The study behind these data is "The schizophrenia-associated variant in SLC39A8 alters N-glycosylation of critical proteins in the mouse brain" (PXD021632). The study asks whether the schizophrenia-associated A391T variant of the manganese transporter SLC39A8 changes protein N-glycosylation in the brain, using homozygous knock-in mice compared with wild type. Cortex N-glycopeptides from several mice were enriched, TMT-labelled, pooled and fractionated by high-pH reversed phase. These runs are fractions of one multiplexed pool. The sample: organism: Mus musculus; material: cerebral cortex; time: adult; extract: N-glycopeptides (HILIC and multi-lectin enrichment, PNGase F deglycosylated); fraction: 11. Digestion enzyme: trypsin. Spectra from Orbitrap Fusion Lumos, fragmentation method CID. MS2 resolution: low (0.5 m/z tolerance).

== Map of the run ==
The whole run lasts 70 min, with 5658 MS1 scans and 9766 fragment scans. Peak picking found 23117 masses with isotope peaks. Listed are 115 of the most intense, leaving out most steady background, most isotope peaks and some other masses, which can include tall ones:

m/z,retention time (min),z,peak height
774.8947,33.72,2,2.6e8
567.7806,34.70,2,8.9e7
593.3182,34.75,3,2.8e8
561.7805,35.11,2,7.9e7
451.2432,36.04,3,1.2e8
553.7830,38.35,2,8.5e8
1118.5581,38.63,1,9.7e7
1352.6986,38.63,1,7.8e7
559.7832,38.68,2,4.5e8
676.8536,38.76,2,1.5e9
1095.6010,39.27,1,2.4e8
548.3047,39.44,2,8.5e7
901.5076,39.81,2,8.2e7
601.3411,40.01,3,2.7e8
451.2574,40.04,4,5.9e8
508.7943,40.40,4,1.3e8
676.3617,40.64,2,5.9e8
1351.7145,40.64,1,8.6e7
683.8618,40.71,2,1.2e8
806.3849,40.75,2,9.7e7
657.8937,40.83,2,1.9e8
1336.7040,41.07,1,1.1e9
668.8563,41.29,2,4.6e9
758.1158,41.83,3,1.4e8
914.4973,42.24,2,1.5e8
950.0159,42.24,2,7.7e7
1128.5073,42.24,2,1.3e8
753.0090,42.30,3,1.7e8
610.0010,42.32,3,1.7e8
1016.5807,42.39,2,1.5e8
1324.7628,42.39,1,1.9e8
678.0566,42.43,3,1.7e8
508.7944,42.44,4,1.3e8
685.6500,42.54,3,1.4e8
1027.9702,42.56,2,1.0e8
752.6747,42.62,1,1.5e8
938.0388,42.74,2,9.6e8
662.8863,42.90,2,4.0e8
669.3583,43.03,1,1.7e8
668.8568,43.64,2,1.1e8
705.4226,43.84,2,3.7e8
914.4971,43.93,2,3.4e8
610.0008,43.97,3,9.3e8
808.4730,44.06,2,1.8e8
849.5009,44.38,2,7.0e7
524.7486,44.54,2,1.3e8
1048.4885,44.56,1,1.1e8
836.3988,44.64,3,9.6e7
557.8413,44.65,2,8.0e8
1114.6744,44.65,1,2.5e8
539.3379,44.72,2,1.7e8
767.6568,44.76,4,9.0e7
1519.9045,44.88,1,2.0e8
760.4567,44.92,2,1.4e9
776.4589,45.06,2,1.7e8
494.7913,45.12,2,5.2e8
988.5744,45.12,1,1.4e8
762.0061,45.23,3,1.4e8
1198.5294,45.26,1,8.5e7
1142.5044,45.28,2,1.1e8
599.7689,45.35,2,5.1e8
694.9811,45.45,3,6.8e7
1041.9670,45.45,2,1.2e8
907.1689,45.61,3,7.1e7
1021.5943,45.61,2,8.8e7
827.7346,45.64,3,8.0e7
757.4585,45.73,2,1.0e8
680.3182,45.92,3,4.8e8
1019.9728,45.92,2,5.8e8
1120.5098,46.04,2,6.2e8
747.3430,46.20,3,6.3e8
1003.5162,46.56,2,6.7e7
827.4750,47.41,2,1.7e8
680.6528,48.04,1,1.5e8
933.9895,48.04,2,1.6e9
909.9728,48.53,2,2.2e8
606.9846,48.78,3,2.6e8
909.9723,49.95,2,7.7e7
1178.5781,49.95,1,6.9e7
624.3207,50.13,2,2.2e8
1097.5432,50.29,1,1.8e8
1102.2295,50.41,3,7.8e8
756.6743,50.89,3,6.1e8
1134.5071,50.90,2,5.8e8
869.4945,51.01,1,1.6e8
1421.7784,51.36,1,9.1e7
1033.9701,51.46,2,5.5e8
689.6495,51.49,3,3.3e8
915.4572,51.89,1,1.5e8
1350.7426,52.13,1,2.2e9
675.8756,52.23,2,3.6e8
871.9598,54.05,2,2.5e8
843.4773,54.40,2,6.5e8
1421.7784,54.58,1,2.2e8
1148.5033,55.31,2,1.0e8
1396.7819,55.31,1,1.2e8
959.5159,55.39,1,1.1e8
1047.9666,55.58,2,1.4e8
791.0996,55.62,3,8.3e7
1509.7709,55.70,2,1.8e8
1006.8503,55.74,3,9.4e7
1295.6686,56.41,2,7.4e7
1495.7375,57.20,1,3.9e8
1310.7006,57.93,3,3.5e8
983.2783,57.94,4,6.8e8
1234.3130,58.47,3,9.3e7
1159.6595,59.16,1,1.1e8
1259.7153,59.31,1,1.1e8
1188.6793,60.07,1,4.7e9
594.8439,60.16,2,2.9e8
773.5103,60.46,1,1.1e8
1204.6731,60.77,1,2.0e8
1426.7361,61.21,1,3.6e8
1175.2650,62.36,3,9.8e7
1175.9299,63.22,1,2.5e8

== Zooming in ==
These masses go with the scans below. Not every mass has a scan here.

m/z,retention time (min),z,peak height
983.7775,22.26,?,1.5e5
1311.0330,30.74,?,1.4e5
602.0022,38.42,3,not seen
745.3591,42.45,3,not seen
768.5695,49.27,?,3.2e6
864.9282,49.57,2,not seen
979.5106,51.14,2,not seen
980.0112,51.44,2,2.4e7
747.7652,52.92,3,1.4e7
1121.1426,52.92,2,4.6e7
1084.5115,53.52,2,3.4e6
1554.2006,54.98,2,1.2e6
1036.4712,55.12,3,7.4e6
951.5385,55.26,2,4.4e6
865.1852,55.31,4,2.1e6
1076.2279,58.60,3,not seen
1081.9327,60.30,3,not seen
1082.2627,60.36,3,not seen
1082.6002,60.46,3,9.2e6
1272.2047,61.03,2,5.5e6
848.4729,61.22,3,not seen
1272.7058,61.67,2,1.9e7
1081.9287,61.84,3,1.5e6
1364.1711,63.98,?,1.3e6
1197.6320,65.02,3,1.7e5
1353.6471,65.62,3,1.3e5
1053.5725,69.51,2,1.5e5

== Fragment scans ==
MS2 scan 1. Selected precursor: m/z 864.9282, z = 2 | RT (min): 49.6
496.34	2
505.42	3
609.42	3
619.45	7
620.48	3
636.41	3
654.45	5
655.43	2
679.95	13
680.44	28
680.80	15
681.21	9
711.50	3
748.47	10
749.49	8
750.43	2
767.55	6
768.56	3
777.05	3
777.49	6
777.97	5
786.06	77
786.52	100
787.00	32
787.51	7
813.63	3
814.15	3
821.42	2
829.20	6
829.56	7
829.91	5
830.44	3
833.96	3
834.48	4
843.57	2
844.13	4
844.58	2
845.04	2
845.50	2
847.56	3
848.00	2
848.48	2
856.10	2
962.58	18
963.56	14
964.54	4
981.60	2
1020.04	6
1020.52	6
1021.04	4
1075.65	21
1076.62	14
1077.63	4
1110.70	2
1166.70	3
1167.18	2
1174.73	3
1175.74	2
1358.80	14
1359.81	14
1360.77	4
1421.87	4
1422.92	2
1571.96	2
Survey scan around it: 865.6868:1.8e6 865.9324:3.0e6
Candidate peptides:
  SAPDPSVITLENSWGR, probability 99%
Ion assignments:
mz,ion
505.42,y4
619.45,y5
620.48,y5 iso1
636.41,b7-H2O
654.45,b7
655.43,b7 iso1
679.95,y12++
748.47,y6
767.55,b8
768.56,b8 iso1
786.06,y14++
843.57,y7-H2O
844.58,y7-NH3
856.10,precursor-H2O++
962.58,y8
963.56,y8 iso1
981.60,b10
1075.65,y9
1076.62,y9 iso1
1110.70,b11
1174.73,y10
1175.74,y10 iso1
1358.80,y12
1359.81,y12 iso1

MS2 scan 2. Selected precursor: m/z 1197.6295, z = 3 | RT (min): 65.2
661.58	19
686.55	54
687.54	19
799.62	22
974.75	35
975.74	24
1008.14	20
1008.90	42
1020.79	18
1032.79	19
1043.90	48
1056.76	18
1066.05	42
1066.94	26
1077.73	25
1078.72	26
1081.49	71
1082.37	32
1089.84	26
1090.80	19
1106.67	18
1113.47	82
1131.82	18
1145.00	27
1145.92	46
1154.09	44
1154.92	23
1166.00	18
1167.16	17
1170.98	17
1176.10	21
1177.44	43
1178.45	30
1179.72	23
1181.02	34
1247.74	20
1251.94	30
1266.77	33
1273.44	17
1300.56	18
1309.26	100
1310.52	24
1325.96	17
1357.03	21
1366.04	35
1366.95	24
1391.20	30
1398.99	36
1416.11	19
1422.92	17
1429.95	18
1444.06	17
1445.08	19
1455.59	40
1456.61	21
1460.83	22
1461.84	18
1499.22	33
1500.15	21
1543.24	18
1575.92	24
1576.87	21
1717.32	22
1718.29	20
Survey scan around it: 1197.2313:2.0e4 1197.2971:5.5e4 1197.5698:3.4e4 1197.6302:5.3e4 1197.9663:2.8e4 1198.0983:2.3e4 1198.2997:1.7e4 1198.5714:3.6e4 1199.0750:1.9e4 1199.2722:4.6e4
Candidate peptides:
  [+229.1629]-NYSPYYN[+0.9840]TIDDLK[+229.1629]DQIVDLTVGNNK[+229.1629], probability 55%
  [+229.1629]-N[+0.9840]YSPYYNTIDDLK[+229.1629]DQIVDLTVGNNK[+229.1629], probability 25%
Ion assignments, assuming the first:
mz,ion
661.58,y4
974.75,y7
975.74,y7 iso1
1008.14,y14++
1056.76,y15-H2O++
1066.05,y15++
1081.49,b14++
1089.84,y8
1090.80,y8 iso1
1145.92,b15++
1179.72,y17++
1251.94,b17++
1309.26,b18++
1366.04,b19++
1416.11,b20++
1429.95,y11
1499.22,y22++

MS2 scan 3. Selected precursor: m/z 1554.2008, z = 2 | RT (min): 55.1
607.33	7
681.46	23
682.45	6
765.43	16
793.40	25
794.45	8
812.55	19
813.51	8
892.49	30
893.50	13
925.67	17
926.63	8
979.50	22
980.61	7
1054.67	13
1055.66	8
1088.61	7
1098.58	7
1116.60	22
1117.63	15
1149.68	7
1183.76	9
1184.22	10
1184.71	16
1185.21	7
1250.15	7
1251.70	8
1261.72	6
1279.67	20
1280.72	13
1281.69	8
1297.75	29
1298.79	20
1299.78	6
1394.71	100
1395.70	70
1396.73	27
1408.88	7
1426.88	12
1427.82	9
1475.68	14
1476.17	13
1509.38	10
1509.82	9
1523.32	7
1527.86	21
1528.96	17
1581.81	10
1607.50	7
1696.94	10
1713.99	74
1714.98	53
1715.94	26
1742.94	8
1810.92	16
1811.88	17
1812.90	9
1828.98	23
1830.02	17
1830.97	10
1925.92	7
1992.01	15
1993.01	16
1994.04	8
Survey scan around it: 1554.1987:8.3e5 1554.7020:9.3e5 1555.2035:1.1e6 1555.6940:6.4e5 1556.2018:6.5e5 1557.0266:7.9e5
Candidate peptides:
  [+229.1629]-C[+57.0215]C[+57.0215]GWVSHYN[+0.9840]WTENEELMGFTK[+229.1629], probability 98%
Ion assignments:
mz,ion
607.33,b3
681.46,y4
682.45,y4 iso1
765.43,a4
793.40,b4
794.45,b4 iso1
812.55,y5
813.51,y5 iso1
892.49,b5
893.50,b5 iso1
925.67,y6
926.63,y6 iso1
979.50,b6
980.61,b6 iso1
1054.67,y7
1055.66,y7 iso1
1088.61,a7
1098.58,b7-H2O
1116.60,b7
1117.63,b7 iso1
1183.76,y8
1251.70,a8
1261.72,b8-H2O
1279.67,b8
1297.75,y9
1298.79,y9 iso1
1394.71,b9
1395.70,b9 iso1
1408.88,y10-H2O
1426.88,y10
1427.82,y10 iso1
1509.82,y11-H2O
1527.86,y11
1528.96,y11 iso1
1696.94,y12-NH3
1713.99,y12
1714.98,y12 iso1
1810.92,b12 or y13-H2O
1828.98,y13
1830.02,y13 iso1
1992.01,y14
1993.01,y14 iso1

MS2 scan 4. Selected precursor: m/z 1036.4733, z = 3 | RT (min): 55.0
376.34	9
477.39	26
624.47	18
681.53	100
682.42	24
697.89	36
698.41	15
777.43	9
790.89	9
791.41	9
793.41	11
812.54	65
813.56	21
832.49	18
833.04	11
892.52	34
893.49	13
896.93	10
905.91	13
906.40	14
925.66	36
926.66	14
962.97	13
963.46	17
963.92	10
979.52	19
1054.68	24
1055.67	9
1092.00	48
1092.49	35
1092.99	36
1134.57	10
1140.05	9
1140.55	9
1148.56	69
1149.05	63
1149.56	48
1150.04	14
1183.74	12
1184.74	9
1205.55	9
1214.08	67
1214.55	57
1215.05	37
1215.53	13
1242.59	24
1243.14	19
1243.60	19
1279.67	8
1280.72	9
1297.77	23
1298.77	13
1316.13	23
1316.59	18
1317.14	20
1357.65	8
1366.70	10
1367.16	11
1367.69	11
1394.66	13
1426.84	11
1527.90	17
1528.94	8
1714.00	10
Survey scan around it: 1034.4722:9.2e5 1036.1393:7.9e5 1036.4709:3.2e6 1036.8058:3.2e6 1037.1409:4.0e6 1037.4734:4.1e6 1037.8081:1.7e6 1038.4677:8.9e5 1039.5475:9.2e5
The same neutral mass as scan 3, in a different charge state and at about the same time. The peaks in common include that scan's y5, y6, y7, y8, y9, y10, y11 and y12.
Candidate peptides:
  [+229.1629]-C[+57.0215]C[+57.0215]GWVSHYN[+0.9840]WTENEELMGFTK[+229.1629], probability 95%
Ion assignments:
mz,ion
376.34,y1
477.39,y2
624.47,y3
681.53,y4
682.42,y4 iso1
697.89,b9++
790.89,b10++
793.41,b4
812.54,y5
813.56,y5 iso1
832.49,b11-H2O++
892.52,b5
893.49,b5 iso1
896.93,b12-H2O++
925.66,y6
926.66,y6 iso1
962.97,b13++
979.52,b6
1054.68,y7
1055.67,y7 iso1
1092.00,b15++
1148.56,b16++
1183.74,y8
1184.74,y8 iso1
1214.08,b17++
1242.59,b18++
1279.67,b8 or y19++
1280.72,y9-NH3
1297.77,y9
1298.77,y9 iso1
1316.13,b19++
1357.65,b20-H2O++
1366.70,b20++ or a9
1394.66,b9
1426.84,y10
1527.90,y11
1528.94,y11 iso1
1714.00,y12

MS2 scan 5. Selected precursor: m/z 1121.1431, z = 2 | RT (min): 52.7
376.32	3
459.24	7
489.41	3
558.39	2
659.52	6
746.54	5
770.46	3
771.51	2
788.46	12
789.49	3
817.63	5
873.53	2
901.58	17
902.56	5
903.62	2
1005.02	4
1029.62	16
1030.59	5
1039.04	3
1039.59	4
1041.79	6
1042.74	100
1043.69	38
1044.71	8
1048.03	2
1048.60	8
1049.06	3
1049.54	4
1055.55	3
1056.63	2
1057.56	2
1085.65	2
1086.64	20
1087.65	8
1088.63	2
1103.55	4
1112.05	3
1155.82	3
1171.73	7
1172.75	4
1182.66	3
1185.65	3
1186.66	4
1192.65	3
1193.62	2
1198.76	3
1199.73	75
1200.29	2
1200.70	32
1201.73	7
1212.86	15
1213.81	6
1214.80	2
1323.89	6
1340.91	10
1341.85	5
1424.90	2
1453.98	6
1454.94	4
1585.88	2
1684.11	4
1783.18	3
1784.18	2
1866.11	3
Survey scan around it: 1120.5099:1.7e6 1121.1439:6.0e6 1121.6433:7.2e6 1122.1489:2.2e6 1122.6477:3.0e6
Candidate peptides:
  [+229.1629]-NN[+0.9840]VTEIQGIPGAASGLIK[+229.1629], probability 60%
  [+229.1629]-N[+0.9840]NVTEIQGIPGAASGLIK[+229.1629], probability 35%
Ion assignments, assuming the first:
mz,ion
376.32,y1
459.24,b2
489.41,y2
558.39,b3
746.54,y5
770.46,b5-H2O
788.46,b5
789.49,b5 iso1
817.63,y6
873.53,a6
901.58,b6
902.56,b6 iso1
1029.62,b7
1030.59,b7 iso1
1042.74,y9
1043.69,y9 iso1
1086.64,b8
1087.65,b8 iso1
1155.82,y10
1171.73,a9
1182.66,b9-NH3
1199.73,b9
1212.86,y11
1213.81,y11 iso1
1323.89,y12-NH3
1340.91,y12
1341.85,y12 iso1
1424.90,b12
1453.98,y13
1454.94,y13 iso1
1684.11,y15
1783.18,y16
1784.18,y16 iso1
1866.11,b17

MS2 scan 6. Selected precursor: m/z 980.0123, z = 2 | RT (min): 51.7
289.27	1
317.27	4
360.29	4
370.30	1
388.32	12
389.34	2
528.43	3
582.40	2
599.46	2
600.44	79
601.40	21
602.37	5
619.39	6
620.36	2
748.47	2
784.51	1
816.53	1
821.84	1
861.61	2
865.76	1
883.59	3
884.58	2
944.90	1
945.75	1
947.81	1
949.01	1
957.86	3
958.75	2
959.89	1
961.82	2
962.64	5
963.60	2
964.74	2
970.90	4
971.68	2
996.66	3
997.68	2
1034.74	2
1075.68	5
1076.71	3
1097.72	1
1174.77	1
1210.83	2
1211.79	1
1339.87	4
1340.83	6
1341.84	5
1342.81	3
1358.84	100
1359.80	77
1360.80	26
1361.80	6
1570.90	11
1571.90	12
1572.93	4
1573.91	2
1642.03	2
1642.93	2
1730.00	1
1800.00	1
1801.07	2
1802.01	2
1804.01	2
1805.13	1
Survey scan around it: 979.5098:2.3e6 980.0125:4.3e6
Candidate peptides:
  [+229.1629]-SAPDPSVITLENSWGR as its M+1 isotope, probability 99%
Ion assignments:
mz,ion
289.27,a1
317.27,b1
360.29,a2
370.30,b2-H2O
388.32,b2
389.34,b2 iso1
582.40,b4-H2O
600.44,b4
619.39,y5
620.36,y5 iso1
748.47,y6
784.51,b6
883.59,b7
884.58,b7 iso1
962.64,y8
963.60,y8 iso1
996.66,b8
997.68,b8 iso1
1075.68,y9
1076.71,y9 iso1
1097.72,b9
1210.83,b10
1211.79,b10 iso1
1339.87,b11
1340.83,y12-H2O
1358.84,y12
1359.80,y12 iso1
1570.90,y14
1571.90,y14 iso1

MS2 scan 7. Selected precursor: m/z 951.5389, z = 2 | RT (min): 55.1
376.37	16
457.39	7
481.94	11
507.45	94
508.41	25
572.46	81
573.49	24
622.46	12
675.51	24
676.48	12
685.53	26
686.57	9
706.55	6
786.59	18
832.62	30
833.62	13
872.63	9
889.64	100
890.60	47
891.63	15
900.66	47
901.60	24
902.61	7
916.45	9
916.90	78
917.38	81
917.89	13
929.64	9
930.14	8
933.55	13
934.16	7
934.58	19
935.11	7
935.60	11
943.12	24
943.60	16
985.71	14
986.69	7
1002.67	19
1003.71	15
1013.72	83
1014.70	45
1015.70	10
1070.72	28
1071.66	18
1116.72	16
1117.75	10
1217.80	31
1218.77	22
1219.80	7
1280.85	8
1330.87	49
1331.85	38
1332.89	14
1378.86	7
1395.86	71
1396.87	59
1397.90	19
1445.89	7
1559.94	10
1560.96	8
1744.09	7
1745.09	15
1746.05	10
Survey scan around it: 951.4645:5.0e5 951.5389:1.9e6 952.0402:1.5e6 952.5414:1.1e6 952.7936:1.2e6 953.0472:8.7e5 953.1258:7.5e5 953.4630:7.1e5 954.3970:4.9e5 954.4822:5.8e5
Candidate peptides:
  [+229.1629]-LNN[+0.9840]ITNIGPLDMK[+229.1629], probability 98%
Ion assignments:
mz,ion
376.37,y1
457.39,b2
507.45,y2
508.41,y2 iso1
572.46,b3
573.49,b3 iso1
622.46,y3
685.53,b4
686.57,b4 iso1
786.59,b5
832.62,y5
833.62,y5 iso1
872.63,y6-NH3 or a6
889.64,y6
890.60,y6 iso1
900.66,b6
901.60,b6 iso1
985.71,y7-NH3 or a7
1002.67,y7
1003.71,y7 iso1
1013.72,b7
1014.70,b7 iso1
1070.72,b8
1071.66,b8 iso1
1116.72,y8
1117.75,y8 iso1
1217.80,y9
1218.77,y9 iso1
1280.85,b10
1330.87,y10
1331.85,y10 iso1
1378.86,b11-NH3
1395.86,b11
1396.87,b11 iso1
1445.89,y11
1559.94,y12
1560.96,y12 iso1

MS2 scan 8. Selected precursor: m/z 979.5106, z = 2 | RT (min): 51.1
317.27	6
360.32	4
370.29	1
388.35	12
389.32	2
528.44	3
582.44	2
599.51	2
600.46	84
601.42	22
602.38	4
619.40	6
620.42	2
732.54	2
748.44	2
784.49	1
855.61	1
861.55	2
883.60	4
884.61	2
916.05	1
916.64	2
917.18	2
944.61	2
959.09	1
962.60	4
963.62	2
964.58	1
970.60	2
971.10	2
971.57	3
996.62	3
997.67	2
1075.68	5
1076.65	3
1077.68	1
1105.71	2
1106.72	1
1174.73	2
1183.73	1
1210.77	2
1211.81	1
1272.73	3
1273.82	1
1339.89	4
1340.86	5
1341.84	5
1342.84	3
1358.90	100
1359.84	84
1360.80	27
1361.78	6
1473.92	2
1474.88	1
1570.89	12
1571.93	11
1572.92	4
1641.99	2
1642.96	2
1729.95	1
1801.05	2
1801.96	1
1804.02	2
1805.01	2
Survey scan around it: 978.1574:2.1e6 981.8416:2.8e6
Relative to scan 1, this peptide measures about 229.16 Da heavier. Shared peaks include scan 1's y5, y6, y8, y9 and y12. Moved by the same mass: scan 1's b7 to 883.60, b8 to 996.62, b10 to 1210.77, b11 to 1339.89.
Candidate peptides:
  [+229.1629]-SAPDPSVITLENSWGR, probability 99%
Ion assignments:
mz,ion
317.27,b1
360.32,a2
388.35,b2
389.32,b2 iso1
582.44,b4-H2O
600.46,b4
619.40,y5
620.42,y5 iso1
748.44,y6
784.49,b6
861.55,y7
883.60,b7
884.61,b7 iso1
944.61,y8-H2O
962.60,y8
963.62,y8 iso1
970.60,precursor-H2O++
996.62,b8
997.67,b8 iso1
1075.68,y9
1076.65,y9 iso1
1210.77,b10
1211.81,b10 iso1
1339.89,b11
1340.86,y12-H2O
1358.90,y12
1359.84,y12 iso1
1473.92,y13
1474.88,y13 iso1
1570.89,y14
1571.93,y14 iso1
1641.99,y15
1642.96,y15 iso1

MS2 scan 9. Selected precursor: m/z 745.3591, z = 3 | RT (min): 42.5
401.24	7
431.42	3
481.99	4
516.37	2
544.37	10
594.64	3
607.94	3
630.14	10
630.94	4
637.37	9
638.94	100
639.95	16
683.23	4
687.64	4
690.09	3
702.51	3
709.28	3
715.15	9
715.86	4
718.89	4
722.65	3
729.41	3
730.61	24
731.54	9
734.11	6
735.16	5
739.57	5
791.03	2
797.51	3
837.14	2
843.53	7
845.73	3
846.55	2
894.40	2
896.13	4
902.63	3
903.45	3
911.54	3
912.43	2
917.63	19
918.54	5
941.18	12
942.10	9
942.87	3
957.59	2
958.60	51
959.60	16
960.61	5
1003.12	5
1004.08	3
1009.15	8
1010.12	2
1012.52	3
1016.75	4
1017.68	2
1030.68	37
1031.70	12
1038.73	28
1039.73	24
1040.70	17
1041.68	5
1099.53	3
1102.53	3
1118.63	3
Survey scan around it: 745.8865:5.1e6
Candidate peptides:
  [+229.1629]-GGSLWLN[+0.9840]C[+57.0215]STNC[+57.0215]PRPER, probability 98%
Ion assignments:
mz,ion
401.24,y3
431.42,b3
544.37,b4
637.37,y5-NH3
638.94,y10++
843.53,b6
902.63,y14++
917.63,b14++
958.60,b7
959.60,b7 iso1
1030.68,b16++
1118.63,b8

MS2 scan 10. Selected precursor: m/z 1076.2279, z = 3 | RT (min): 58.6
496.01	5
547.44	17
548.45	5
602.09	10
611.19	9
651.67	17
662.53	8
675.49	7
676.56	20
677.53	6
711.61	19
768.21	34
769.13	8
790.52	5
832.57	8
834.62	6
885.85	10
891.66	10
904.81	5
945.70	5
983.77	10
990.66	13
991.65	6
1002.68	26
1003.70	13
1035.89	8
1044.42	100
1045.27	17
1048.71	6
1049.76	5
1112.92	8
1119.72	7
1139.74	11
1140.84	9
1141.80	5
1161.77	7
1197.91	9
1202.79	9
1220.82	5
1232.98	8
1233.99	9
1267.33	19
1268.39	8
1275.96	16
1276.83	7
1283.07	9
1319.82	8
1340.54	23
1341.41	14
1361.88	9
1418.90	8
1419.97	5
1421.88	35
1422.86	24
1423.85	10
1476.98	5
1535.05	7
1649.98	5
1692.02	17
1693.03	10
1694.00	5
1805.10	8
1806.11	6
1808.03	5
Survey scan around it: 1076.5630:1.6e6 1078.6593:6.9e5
Candidate peptides:
  [+229.1629]-AFIN[+0.9840]GTGVETVVSADLPNAHGLAVDWVSR as its M+1 isotope, probability 90%
Ion assignments:
mz,ion
547.44,y4
548.45,y4 iso1
611.19,b10++
662.53,y5
676.56,b4
677.53,b4 iso1
711.61,y13++
768.21,y14++
832.57,y7
834.62,b6
891.66,b7
904.81,y17++
945.70,y8
990.66,b8
991.65,b8 iso1
1002.68,y9
1044.42,b19++
1112.92,b20++
1119.72,b9
1139.74,y10
1140.84,y10 iso1
1197.91,b22++
1202.79,b10-H2O
1220.82,b10
1275.96,y25++
1283.07,b24++
1319.82,b11
1340.54,b25++
1418.90,b12
1419.97,b12 iso1
1421.88,y13
1422.86,y13 iso1
1535.05,y14
1649.98,y15
1692.02,b15
1693.03,b15 iso1
1805.10,b16
1806.11,b16 iso1
1808.03,y17

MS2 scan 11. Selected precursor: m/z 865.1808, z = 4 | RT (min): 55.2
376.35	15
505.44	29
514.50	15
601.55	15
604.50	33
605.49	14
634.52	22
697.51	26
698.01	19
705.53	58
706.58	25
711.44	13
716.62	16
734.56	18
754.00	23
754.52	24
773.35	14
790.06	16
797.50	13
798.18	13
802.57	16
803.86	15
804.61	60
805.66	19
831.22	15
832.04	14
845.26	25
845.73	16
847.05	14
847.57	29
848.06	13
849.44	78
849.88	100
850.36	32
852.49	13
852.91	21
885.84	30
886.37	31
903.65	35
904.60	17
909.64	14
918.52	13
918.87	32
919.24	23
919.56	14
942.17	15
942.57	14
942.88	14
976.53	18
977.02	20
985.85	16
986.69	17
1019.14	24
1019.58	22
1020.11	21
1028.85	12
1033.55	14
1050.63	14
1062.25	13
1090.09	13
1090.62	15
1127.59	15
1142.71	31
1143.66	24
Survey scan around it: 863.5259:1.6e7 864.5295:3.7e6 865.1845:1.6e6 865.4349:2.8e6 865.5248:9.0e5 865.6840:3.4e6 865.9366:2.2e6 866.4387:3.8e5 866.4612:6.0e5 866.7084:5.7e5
Candidate peptides:
  [+229.1629]-FQVPC[+57.0215]PLAHN[+0.9840]LANATGN[+0.9840]FSHM[+15.9949]VVAEEK[+229.1629], probability 45%
  [+229.1629]-FQVPC[+57.0215]PLAHNLAN[+0.9840]ATGN[+0.9840]FSHM[+15.9949]VVAEEK[+229.1629], probability 45%
  [+229.1629]-FQ[+0.9840]VPC[+57.0215]PLAHNLANATGN[+0.9840]FSHM[+15.9949]VVAEEK[+229.1629], probability 5%
Ion assignments, assuming the first:
mz,ion
376.35,y1
505.44,y2 or b2
604.50,b3
605.49,b3 iso1
634.52,y3
698.01,b10++
705.53,y4
706.58,y4 iso1
711.44,y10++
754.52,b11++
790.06,b12++
804.61,y5
805.66,y5 iso1
847.05,b13++
903.65,y6
904.60,y6 iso1
918.87,b23+++
1019.14,b17++
1050.63,y7
1090.09,y18++
1142.71,b8
1143.66,b8 iso1

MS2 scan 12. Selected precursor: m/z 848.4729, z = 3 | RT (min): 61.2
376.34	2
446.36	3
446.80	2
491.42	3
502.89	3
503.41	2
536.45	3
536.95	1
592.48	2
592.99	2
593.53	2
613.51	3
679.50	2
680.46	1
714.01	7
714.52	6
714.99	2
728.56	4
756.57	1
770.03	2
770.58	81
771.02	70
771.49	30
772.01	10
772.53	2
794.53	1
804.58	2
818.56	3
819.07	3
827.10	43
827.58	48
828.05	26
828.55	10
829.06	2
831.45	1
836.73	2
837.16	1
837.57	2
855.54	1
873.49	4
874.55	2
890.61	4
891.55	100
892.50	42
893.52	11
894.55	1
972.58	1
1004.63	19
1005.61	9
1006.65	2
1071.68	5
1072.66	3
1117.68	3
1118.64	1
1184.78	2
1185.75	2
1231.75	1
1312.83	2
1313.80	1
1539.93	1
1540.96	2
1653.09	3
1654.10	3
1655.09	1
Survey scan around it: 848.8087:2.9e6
Candidate peptides:
  [+229.1629]-QAALDPFVLQNLLPN[+0.9840]STDK[+229.1629], probability 95%
Ion assignments:
mz,ion
376.34,y1
446.36,y6++
491.42,y2
502.89,y7++
592.99,b9++
613.51,b4
714.01,b11++
728.56,b5
770.58,b12++
827.10,b13++
873.49,y6-H2O
874.55,y6-H2O iso1
891.55,y6
892.50,y6 iso1
1004.63,y7
1005.61,y7 iso1
1071.68,b8
1072.66,b8 iso1
1117.68,y8
1118.64,y8 iso1
1184.78,b9
1185.75,b9 iso1
1231.75,y9
1312.83,b10
1313.80,b10 iso1
1539.93,b12
1653.09,b13
1654.10,b13 iso1

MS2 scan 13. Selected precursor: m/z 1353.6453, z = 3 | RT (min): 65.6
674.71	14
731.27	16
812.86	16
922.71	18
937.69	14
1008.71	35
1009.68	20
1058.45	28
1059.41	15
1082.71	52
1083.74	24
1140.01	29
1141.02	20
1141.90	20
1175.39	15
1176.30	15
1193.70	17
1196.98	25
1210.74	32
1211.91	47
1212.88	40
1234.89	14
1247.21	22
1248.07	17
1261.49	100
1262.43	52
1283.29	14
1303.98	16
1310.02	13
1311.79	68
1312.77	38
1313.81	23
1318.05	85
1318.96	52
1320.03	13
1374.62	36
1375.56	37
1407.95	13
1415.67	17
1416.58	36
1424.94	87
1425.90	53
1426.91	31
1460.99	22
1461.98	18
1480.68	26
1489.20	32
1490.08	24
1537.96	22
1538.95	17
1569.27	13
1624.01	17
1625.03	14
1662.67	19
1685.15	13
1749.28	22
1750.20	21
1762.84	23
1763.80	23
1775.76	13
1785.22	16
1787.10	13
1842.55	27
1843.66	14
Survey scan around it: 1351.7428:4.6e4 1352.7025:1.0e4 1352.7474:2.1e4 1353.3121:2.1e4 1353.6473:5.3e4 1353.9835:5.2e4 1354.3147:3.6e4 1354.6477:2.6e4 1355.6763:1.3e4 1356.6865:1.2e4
Candidate peptides:
  [+229.1629]-HPYFYAPELLYYAEQ[+0.9840]YNEILTQC[+57.0215]C[+57.0215]AEADK[+229.1629], probability 35%
  [+229.1629]-HPYFYAPELLYYAEQYN[+0.9840]EILTQC[+57.0215]C[+57.0215]AEADK[+229.1629], probability 10%
Ion assignments, assuming the first:
mz,ion
674.71,b9++
731.27,b10++
812.86,b11++
922.71,y6
937.69,b5
1008.71,b6
1009.68,b6 iso1
1082.71,y7
1083.74,y7 iso1
1193.70,y8-NH3
1210.74,y8
1234.89,b8
1261.49,b18++
1311.79,y9
1312.77,y9 iso1
1318.05,b19++
1374.62,b20++
1416.58,b21-H2O++
1424.94,y10
1425.90,y10 iso1
1460.99,b10
1461.98,b10 iso1
1489.20,b22++
1537.96,y11
1538.95,y11 iso1
1569.27,b23++
1624.01,b11
1625.03,b11 iso1
1685.15,b25++
1785.22,b27++
1787.10,b12
1842.55,b28++

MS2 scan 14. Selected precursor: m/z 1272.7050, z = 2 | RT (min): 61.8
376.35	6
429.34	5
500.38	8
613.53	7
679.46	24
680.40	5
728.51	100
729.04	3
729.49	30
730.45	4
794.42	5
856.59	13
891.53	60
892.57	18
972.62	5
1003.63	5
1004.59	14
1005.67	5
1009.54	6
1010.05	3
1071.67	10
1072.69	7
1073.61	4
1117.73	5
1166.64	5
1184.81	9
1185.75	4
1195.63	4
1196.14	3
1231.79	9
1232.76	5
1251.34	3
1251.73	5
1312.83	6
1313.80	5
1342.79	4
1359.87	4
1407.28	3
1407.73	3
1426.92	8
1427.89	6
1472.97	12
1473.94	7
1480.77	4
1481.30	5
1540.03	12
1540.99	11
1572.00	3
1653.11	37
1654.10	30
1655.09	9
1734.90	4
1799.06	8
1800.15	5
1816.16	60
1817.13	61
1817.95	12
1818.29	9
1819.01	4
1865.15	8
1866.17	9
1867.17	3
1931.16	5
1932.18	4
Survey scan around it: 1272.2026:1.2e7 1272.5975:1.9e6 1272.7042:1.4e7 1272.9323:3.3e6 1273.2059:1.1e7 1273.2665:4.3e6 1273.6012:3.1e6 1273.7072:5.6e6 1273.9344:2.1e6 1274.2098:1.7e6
Candidate peptides:
  [+229.1629]-QAALDPFVLQNLLPN[+0.9840]STDK[+229.1629] as its M+1 isotope, probability 90%
Ion assignments:
mz,ion
376.35,y1
429.34,b2
500.38,b3
613.53,b4
679.46,y4
680.40,y4 iso1
728.51,b5
794.42,y5
891.53,y6
892.57,y6 iso1
972.62,b7
1004.59,y7
1005.67,y7 iso1
1071.67,b8
1072.69,b8 iso1
1117.73,y8
1184.81,b9
1185.75,b9 iso1
1231.79,y9
1232.76,y9 iso1
1312.83,b10
1313.80,b10 iso1
1342.79,y10-NH3
1359.87,y10
1426.92,b11
1427.89,b11 iso1
1472.97,y11
1473.94,y11 iso1
1540.03,b12
1540.99,b12 iso1
1572.00,y12
1653.11,b13
1654.10,b13 iso1
1799.06,y14-NH3
1800.15,y14-NH3 iso1
1816.16,y14
1817.13,y14 iso1
1865.15,b15
1866.17,b15 iso1
1931.16,y15
1932.18,y15 iso1

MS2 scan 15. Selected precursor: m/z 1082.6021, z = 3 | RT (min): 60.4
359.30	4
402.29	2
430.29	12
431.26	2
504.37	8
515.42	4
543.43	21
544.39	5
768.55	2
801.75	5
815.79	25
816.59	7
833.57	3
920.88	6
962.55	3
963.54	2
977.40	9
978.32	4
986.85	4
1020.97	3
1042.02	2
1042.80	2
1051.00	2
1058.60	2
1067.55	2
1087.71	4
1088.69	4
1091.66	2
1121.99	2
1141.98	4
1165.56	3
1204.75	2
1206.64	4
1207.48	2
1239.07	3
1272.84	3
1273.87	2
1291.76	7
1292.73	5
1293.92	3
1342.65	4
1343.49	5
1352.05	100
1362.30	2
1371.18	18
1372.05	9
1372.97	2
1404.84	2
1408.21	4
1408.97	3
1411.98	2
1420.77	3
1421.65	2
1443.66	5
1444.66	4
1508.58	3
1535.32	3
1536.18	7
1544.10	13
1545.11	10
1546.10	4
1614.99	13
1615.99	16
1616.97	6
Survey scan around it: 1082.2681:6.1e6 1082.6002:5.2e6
Candidate peptides:
  [+229.1629]-EAIPQFSAAQK[+229.1629]PLLSLEETLN[+0.9840]VTER as its M+2 isotope, probability 90%
Ion assignments:
mz,ion
359.30,b1
402.29,a2
430.29,b2
431.26,b2 iso1
504.37,y4
515.42,a3
543.43,b3
544.39,b3 iso1
768.55,b5
815.79,b11++
833.57,y7
962.55,y8
963.54,y8 iso1
977.40,b14++
986.85,y15++
1091.66,y9
1141.98,b17++
1204.75,y10
1272.84,b10
1273.87,b10 iso1
1291.76,y11
1292.73,y11 iso1
1371.18,b21++
1404.84,y12
1535.32,b24++
1614.99,y14
1615.99,y14 iso1

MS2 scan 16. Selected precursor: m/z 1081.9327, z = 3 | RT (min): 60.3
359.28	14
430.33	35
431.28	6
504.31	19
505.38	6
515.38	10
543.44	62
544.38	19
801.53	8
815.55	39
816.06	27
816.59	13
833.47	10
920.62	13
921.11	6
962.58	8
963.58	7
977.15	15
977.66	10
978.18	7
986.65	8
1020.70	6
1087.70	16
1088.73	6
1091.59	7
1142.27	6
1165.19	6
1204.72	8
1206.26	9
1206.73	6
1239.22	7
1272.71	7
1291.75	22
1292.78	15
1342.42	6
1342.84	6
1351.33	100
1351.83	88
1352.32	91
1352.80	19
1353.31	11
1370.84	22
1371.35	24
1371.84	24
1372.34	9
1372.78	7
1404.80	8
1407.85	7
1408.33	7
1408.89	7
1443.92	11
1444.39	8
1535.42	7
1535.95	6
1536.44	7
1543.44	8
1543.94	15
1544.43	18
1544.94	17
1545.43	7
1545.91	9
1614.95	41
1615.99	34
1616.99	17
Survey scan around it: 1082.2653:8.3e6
Candidate peptides:
  [+229.1629]-EAIPQFSAAQK[+229.1629]PLLSLEETLN[+0.9840]VTER, probability 98%
Ion assignments:
mz,ion
359.28,b1
430.33,b2
431.28,b2 iso1
504.31,y4
505.38,y4 iso1
515.38,a3
543.44,b3
544.38,b3 iso1
815.55,b11++
833.47,y7
920.62,b13++
962.58,y8
977.15,b14++
986.65,y15++
1020.70,b15++
1091.59,y9
1165.19,y19++
1204.72,y10
1206.26,b18++
1272.71,b10
1291.75,y11
1292.78,y11 iso1
1342.42,y22-H2O++
1351.33,y22++
1370.84,b21++
1404.80,y12
1407.85,y23++
1535.42,b24++
1614.95,y14
1615.99,y14 iso1

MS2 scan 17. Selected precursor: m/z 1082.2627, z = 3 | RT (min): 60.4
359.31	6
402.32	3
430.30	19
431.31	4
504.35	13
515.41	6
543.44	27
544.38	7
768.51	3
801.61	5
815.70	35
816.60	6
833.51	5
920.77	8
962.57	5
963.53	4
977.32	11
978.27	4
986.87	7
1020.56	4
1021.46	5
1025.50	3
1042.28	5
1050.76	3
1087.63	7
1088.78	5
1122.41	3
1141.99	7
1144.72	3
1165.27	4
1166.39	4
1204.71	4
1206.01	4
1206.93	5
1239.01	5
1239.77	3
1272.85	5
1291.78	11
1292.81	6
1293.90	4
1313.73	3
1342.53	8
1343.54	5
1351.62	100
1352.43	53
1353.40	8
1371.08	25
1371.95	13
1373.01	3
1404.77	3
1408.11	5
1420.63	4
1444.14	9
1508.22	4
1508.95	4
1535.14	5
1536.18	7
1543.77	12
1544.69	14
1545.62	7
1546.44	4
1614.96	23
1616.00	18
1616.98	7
Candidate peptides:
  [+229.1629]-EAIPQFSAAQK[+229.1629]PLLSLEETLN[+0.9840]VTER as its M+1 isotope, probability 70%
  [+229.1629]-EAIPQFSAAQ[+0.9840]K[+229.1629]PLLSLEETLN[+0.9840]VTER, probability 15%
Ion assignments, assuming the first:
mz,ion
359.31,b1
402.32,a2
430.30,b2
431.31,b2 iso1
504.35,y4
515.41,a3
543.44,b3
544.38,b3 iso1
768.51,b5
815.70,b11++
833.51,y7
920.77,b13++
962.57,y8
977.32,b14++
986.87,y15++
1050.76,y16++
1144.72,b9
1165.27,y19++
1204.71,y10
1239.01,y20++
1272.85,b10
1291.78,y11
1292.81,y11 iso1
1351.62,y22++
1371.08,b21++
1404.77,y12
1614.96,y14
1616.00,y14 iso1

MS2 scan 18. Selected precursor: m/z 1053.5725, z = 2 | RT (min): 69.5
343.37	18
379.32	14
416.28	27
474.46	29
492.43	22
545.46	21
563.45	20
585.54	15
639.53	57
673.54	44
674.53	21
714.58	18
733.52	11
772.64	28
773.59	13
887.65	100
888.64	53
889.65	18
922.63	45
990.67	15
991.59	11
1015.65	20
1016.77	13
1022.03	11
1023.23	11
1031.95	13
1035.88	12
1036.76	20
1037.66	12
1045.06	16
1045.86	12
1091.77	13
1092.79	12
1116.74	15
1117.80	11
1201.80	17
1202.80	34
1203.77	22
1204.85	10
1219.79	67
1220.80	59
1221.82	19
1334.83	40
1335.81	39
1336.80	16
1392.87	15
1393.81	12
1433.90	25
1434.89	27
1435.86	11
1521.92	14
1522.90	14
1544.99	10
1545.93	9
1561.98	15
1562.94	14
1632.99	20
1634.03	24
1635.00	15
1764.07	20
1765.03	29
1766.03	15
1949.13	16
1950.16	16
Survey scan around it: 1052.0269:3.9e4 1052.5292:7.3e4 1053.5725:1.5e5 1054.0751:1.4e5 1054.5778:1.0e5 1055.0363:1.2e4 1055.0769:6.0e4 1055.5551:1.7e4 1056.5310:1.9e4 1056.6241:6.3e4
Candidate peptides:
  [+229.1629]-LMAQVN[+0.9840]QTFEELALLR, probability 99%
Ion assignments:
mz,ion
343.37,b1
474.46,b2
545.46,b3
585.54,y5
673.54,b4
674.53,b4 iso1
714.58,y6
772.64,b5
773.59,b5 iso1
887.65,b6
888.64,b6 iso1
990.67,y8
991.59,y8 iso1
1015.65,b7
1016.77,b7 iso1
1091.77,y9
1116.74,b8
1117.80,b8 iso1
1201.80,y10-H2O
1202.80,y10-NH3
1203.77,y10-NH3 iso1
1219.79,y10
1220.80,y10 iso1
1334.83,y11
1335.81,y11 iso1
1392.87,b10
1393.81,b10 iso1
1433.90,y12
1434.89,y12 iso1
1521.92,b11
1522.90,b11 iso1
1544.99,y13-NH3
1545.93,y13-NH3 iso1
1561.98,y13
1562.94,y13 iso1
1632.99,y14
1634.03,y14 iso1
1635.00,b12
1764.07,y15

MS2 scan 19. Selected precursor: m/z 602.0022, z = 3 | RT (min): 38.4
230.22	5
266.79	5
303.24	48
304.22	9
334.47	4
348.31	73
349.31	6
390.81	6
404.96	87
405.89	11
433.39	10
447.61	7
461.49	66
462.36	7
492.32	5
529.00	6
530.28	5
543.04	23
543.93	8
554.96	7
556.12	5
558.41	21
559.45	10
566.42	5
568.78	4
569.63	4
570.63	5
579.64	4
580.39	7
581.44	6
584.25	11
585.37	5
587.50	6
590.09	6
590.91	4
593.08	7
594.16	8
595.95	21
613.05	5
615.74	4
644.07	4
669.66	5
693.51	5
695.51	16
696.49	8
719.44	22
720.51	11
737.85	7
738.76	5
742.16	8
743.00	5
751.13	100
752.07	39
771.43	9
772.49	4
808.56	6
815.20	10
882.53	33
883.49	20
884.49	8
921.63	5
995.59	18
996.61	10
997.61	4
Candidate peptides:
  [+229.1629]-EM[+15.9949]LTYLLDGFK[+229.1629], probability 85%
Ion assignments:
mz,ion
348.31,y4++
404.96,y5++
433.39,b5-H2O++
461.49,y6++
543.04,y7++
580.39,y3
613.05,b8++
695.51,y4
696.49,y4 iso1
808.56,y5
921.63,y6

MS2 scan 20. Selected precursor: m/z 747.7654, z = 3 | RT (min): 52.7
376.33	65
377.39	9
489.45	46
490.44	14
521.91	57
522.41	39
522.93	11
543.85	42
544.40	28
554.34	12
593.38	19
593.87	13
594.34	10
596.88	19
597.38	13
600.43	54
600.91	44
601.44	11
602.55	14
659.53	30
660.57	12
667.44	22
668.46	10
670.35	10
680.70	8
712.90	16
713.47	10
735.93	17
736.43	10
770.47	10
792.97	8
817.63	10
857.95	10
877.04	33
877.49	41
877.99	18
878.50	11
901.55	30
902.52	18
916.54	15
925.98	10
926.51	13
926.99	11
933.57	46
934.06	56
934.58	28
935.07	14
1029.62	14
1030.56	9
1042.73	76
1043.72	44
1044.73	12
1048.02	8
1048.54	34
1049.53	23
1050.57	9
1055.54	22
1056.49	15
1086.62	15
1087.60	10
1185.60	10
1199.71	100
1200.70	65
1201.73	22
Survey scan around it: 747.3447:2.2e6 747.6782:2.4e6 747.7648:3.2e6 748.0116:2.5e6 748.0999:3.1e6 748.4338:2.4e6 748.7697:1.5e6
Candidate peptides:
  [+229.1629]-N[+0.9840]NVTEIQGIPGAASGLIK[+229.1629], probability 55%
  [+229.1629]-NN[+0.9840]VTEIQGIPGAASGLIK[+229.1629], probability 35%
Ion assignments, assuming the first:
mz,ion
376.33,y1
377.39,y1 iso1
489.45,y2
490.44,y2 iso1
521.91,y9++
600.43,b9++
602.55,y3
659.53,y4
660.57,y4 iso1
712.90,b12++
770.47,b5-H2O
817.63,y6
877.04,b16++
901.55,b6
902.52,b6 iso1
933.57,b17++
1029.62,b7
1030.56,b7 iso1
1042.73,y9
1043.72,y9 iso1
1086.62,b8
1087.60,b8 iso1
1199.71,b9
1200.70,b9 iso1

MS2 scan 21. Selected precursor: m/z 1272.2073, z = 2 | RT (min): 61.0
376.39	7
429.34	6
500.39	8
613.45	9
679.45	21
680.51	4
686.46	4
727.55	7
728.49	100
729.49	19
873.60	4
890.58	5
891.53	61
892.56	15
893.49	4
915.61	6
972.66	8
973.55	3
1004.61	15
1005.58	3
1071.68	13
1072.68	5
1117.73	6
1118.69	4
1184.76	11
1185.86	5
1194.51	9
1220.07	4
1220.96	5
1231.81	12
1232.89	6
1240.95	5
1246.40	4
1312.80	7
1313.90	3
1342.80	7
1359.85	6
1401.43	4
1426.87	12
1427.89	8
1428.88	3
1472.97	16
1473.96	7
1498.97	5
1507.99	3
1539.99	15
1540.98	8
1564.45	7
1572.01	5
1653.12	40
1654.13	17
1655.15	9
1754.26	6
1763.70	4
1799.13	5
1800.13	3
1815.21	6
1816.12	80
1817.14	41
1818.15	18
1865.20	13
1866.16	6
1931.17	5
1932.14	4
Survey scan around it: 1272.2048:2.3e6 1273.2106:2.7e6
The same neutral mass as scan 12, at another charge and at about the same time. Shared peaks include that scan's b10, b12, b13, y1, y6, y7, y8 and y9.
Candidate peptides:
  [+229.1629]-QAALDPFVLQNLLPN[+0.9840]STDK[+229.1629], probability 98%
Ion assignments:
mz,ion
376.39,y1
429.34,b2
500.39,b3
613.45,b4
679.45,y4
728.49,b5
729.49,b5 iso1
873.60,y6-H2O
891.53,y6
892.56,y6 iso1
972.66,b7
973.55,b7 iso1
1004.61,y7
1005.58,y7 iso1
1071.68,b8
1072.68,b8 iso1
1117.73,y8
1118.69,y8 iso1
1184.76,b9
1185.86,b9 iso1
1231.81,y9
1232.89,y9 iso1
1312.80,b10
1313.90,b10 iso1
1342.80,y10-NH3
1359.85,y10
1426.87,b11
1427.89,b11 iso1
1472.97,y11
1473.96,y11 iso1
1539.99,b12
1540.98,b12 iso1
1572.01,y12
1653.12,b13
1654.13,b13 iso1
1799.13,y14-NH3
1800.13,y14-NH3 iso1
1816.12,y14
1817.14,y14 iso1
1865.20,b15
1866.16,b15 iso1
1931.17,y15
1932.14,y15 iso1

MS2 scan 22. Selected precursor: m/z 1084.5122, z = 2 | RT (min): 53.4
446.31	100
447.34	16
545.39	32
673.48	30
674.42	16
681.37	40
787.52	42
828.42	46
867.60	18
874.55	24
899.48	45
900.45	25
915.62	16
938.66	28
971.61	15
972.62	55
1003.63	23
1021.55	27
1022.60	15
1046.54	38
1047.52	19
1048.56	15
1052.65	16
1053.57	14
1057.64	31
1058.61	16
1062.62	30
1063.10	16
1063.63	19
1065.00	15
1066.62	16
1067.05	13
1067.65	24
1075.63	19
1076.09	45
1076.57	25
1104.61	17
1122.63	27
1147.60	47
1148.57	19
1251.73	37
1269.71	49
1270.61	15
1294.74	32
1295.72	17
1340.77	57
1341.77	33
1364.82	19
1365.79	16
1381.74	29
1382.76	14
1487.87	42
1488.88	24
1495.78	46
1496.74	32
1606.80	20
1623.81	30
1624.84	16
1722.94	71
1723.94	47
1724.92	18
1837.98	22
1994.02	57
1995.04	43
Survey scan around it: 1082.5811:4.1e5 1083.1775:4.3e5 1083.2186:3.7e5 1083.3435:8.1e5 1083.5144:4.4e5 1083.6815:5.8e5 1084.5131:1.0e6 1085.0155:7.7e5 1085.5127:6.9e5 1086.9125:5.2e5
Candidate peptides:
  [+229.1629]-TDVQNSFTFAFGGNYDR, probability 99%
Ion assignments:
mz,ion
446.31,b2
447.34,b2 iso1
545.39,b3
673.48,b4
674.42,b4 iso1
681.37,y6
787.52,b5
828.42,y7
874.55,b6
899.48,y8
900.45,y8 iso1
1003.63,b7-H2O
1021.55,b7
1022.60,b7 iso1
1046.54,y9
1047.52,y9 iso1
1075.63,precursor-H2O++
1104.61,b8-H2O
1122.63,b8
1147.60,y10
1148.57,y10 iso1
1251.73,b9-H2O
1269.71,b9
1270.61,b9 iso1
1294.74,y11
1295.72,y11 iso1
1340.77,b10
1341.77,b10 iso1
1381.74,y12
1382.76,y12 iso1
1487.87,b11
1488.88,b11 iso1
1495.78,y13
1496.74,y13 iso1
1606.80,y14-NH3
1623.81,y14
1624.84,y14 iso1
1722.94,y15
1723.94,y15 iso1
1837.98,y16
1994.02,b16
1995.04,b16 iso1

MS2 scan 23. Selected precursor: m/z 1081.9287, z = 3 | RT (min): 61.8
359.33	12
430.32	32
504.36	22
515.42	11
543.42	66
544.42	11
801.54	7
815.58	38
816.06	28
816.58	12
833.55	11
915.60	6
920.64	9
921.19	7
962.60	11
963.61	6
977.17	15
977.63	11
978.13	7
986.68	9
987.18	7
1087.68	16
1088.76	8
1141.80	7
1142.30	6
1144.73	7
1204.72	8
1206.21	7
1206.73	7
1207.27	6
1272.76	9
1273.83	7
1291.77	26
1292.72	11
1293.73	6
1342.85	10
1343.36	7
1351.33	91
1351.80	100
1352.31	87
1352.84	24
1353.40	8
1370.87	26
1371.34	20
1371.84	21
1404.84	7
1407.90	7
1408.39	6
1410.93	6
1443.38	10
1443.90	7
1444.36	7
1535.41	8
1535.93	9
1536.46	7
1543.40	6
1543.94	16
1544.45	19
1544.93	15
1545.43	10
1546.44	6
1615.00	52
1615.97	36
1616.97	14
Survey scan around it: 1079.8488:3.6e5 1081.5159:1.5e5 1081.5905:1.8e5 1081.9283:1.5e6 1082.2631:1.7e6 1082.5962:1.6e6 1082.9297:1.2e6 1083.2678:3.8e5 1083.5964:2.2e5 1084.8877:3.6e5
Same precursor as scan 16, but 2 min later. The peaks in common include scan 16's y8, y10, y11, y12, y14, y15++, y22++ and y23++.
Candidate peptides:
  [+229.1629]-EAIPQFSAAQK[+229.1629]PLLSLEETLN[+0.9840]VTER, probability 98%
Ion assignments:
mz,ion
359.33,b1
430.32,b2
504.36,y4
515.42,a3
543.42,b3
544.42,b3 iso1
815.58,b11++
833.55,y7
915.60,b6
920.64,b13++
962.60,y8
963.61,y8 iso1
977.17,b14++
986.68,y15++
1141.80,b17++
1144.73,b9
1204.72,y10
1206.21,b18++
1272.76,b10
1291.77,y11
1292.72,y11 iso1
1351.33,y22++
1370.87,b21++
1404.84,y12
1407.90,y23++
1443.38,y24++
1535.41,b24++
1615.00,y14
1615.97,y14 iso1

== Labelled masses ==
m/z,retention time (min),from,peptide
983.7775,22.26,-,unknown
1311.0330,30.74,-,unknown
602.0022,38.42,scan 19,[+229.1629]-EM[+15.9949]LTYLLDGFK[+229.1629]
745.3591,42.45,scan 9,[+229.1629]-GGSLWLN[+0.9840]C[+57.0215]STNC[+57.0215]PRPER
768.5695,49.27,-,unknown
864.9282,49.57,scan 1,SAPDPSVITLENSWGR
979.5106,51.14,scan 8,[+229.1629]-SAPDPSVITLENSWGR
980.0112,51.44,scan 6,[+229.1629]-SAPDPSVITLENSWGR as its M+1 isotope
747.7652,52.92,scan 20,[+229.1629]-N[+0.9840]NVTEIQGIPGAASGLIK[+229.1629] (site uncertain)
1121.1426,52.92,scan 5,[+229.1629]-NN[+0.9840]VTEIQGIPGAASGLIK[+229.1629] (site uncertain)
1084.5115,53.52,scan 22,[+229.1629]-TDVQNSFTFAFGGNYDR
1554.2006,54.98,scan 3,[+229.1629]-C[+57.0215]C[+57.0215]GWVSHYN[+0.9840]WTENEELMGFTK[+229.1629]
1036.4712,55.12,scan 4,[+229.1629]-C[+57.0215]C[+57.0215]GWVSHYN[+0.9840]WTENEELMGFTK[+229.1629]
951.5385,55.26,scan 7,[+229.1629]-LNN[+0.9840]ITNIGPLDMK[+229.1629]
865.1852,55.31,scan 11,[+229.1629]-FQVPC[+57.0215]PLAHN[+0.9840]LANATGN[+0.9840]FSHM[+15.9949]VVAEEK[+229.1629] (site uncertain)
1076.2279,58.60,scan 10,[+229.1629]-AFIN[+0.9840]GTGVETVVSADLPNAHGLAVDWVSR as its M+1 isotope
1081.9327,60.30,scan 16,[+229.1629]-EAIPQFSAAQK[+229.1629]PLLSLEETLN[+0.9840]VTER
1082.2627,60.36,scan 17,[+229.1629]-EAIPQFSAAQK[+229.1629]PLLSLEETLN[+0.9840]VTER as its M+1 isotope (uncertain)
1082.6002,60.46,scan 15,[+229.1629]-EAIPQFSAAQK[+229.1629]PLLSLEETLN[+0.9840]VTER as its M+2 isotope
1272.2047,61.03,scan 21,[+229.1629]-QAALDPFVLQNLLPN[+0.9840]STDK[+229.1629]
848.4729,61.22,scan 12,[+229.1629]-QAALDPFVLQNLLPN[+0.9840]STDK[+229.1629]
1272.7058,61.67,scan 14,[+229.1629]-QAALDPFVLQNLLPN[+0.9840]STDK[+229.1629] as its M+1 isotope
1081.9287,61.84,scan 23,[+229.1629]-EAIPQFSAAQK[+229.1629]PLLSLEETLN[+0.9840]VTER
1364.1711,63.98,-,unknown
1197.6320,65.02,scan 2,[+229.1629]-NYSPYYN[+0.9840]TIDDLK[+229.1629]DQIVDLTVGNNK[+229.1629] (uncertain)
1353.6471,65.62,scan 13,[+229.1629]-HPYFYAPELLYYAEQ[+0.9840]YNEILTQC[+57.0215]C[+57.0215]AEADK[+229.1629] (only a guess)
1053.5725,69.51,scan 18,[+229.1629]-LMAQVN[+0.9840]QTFEELALLR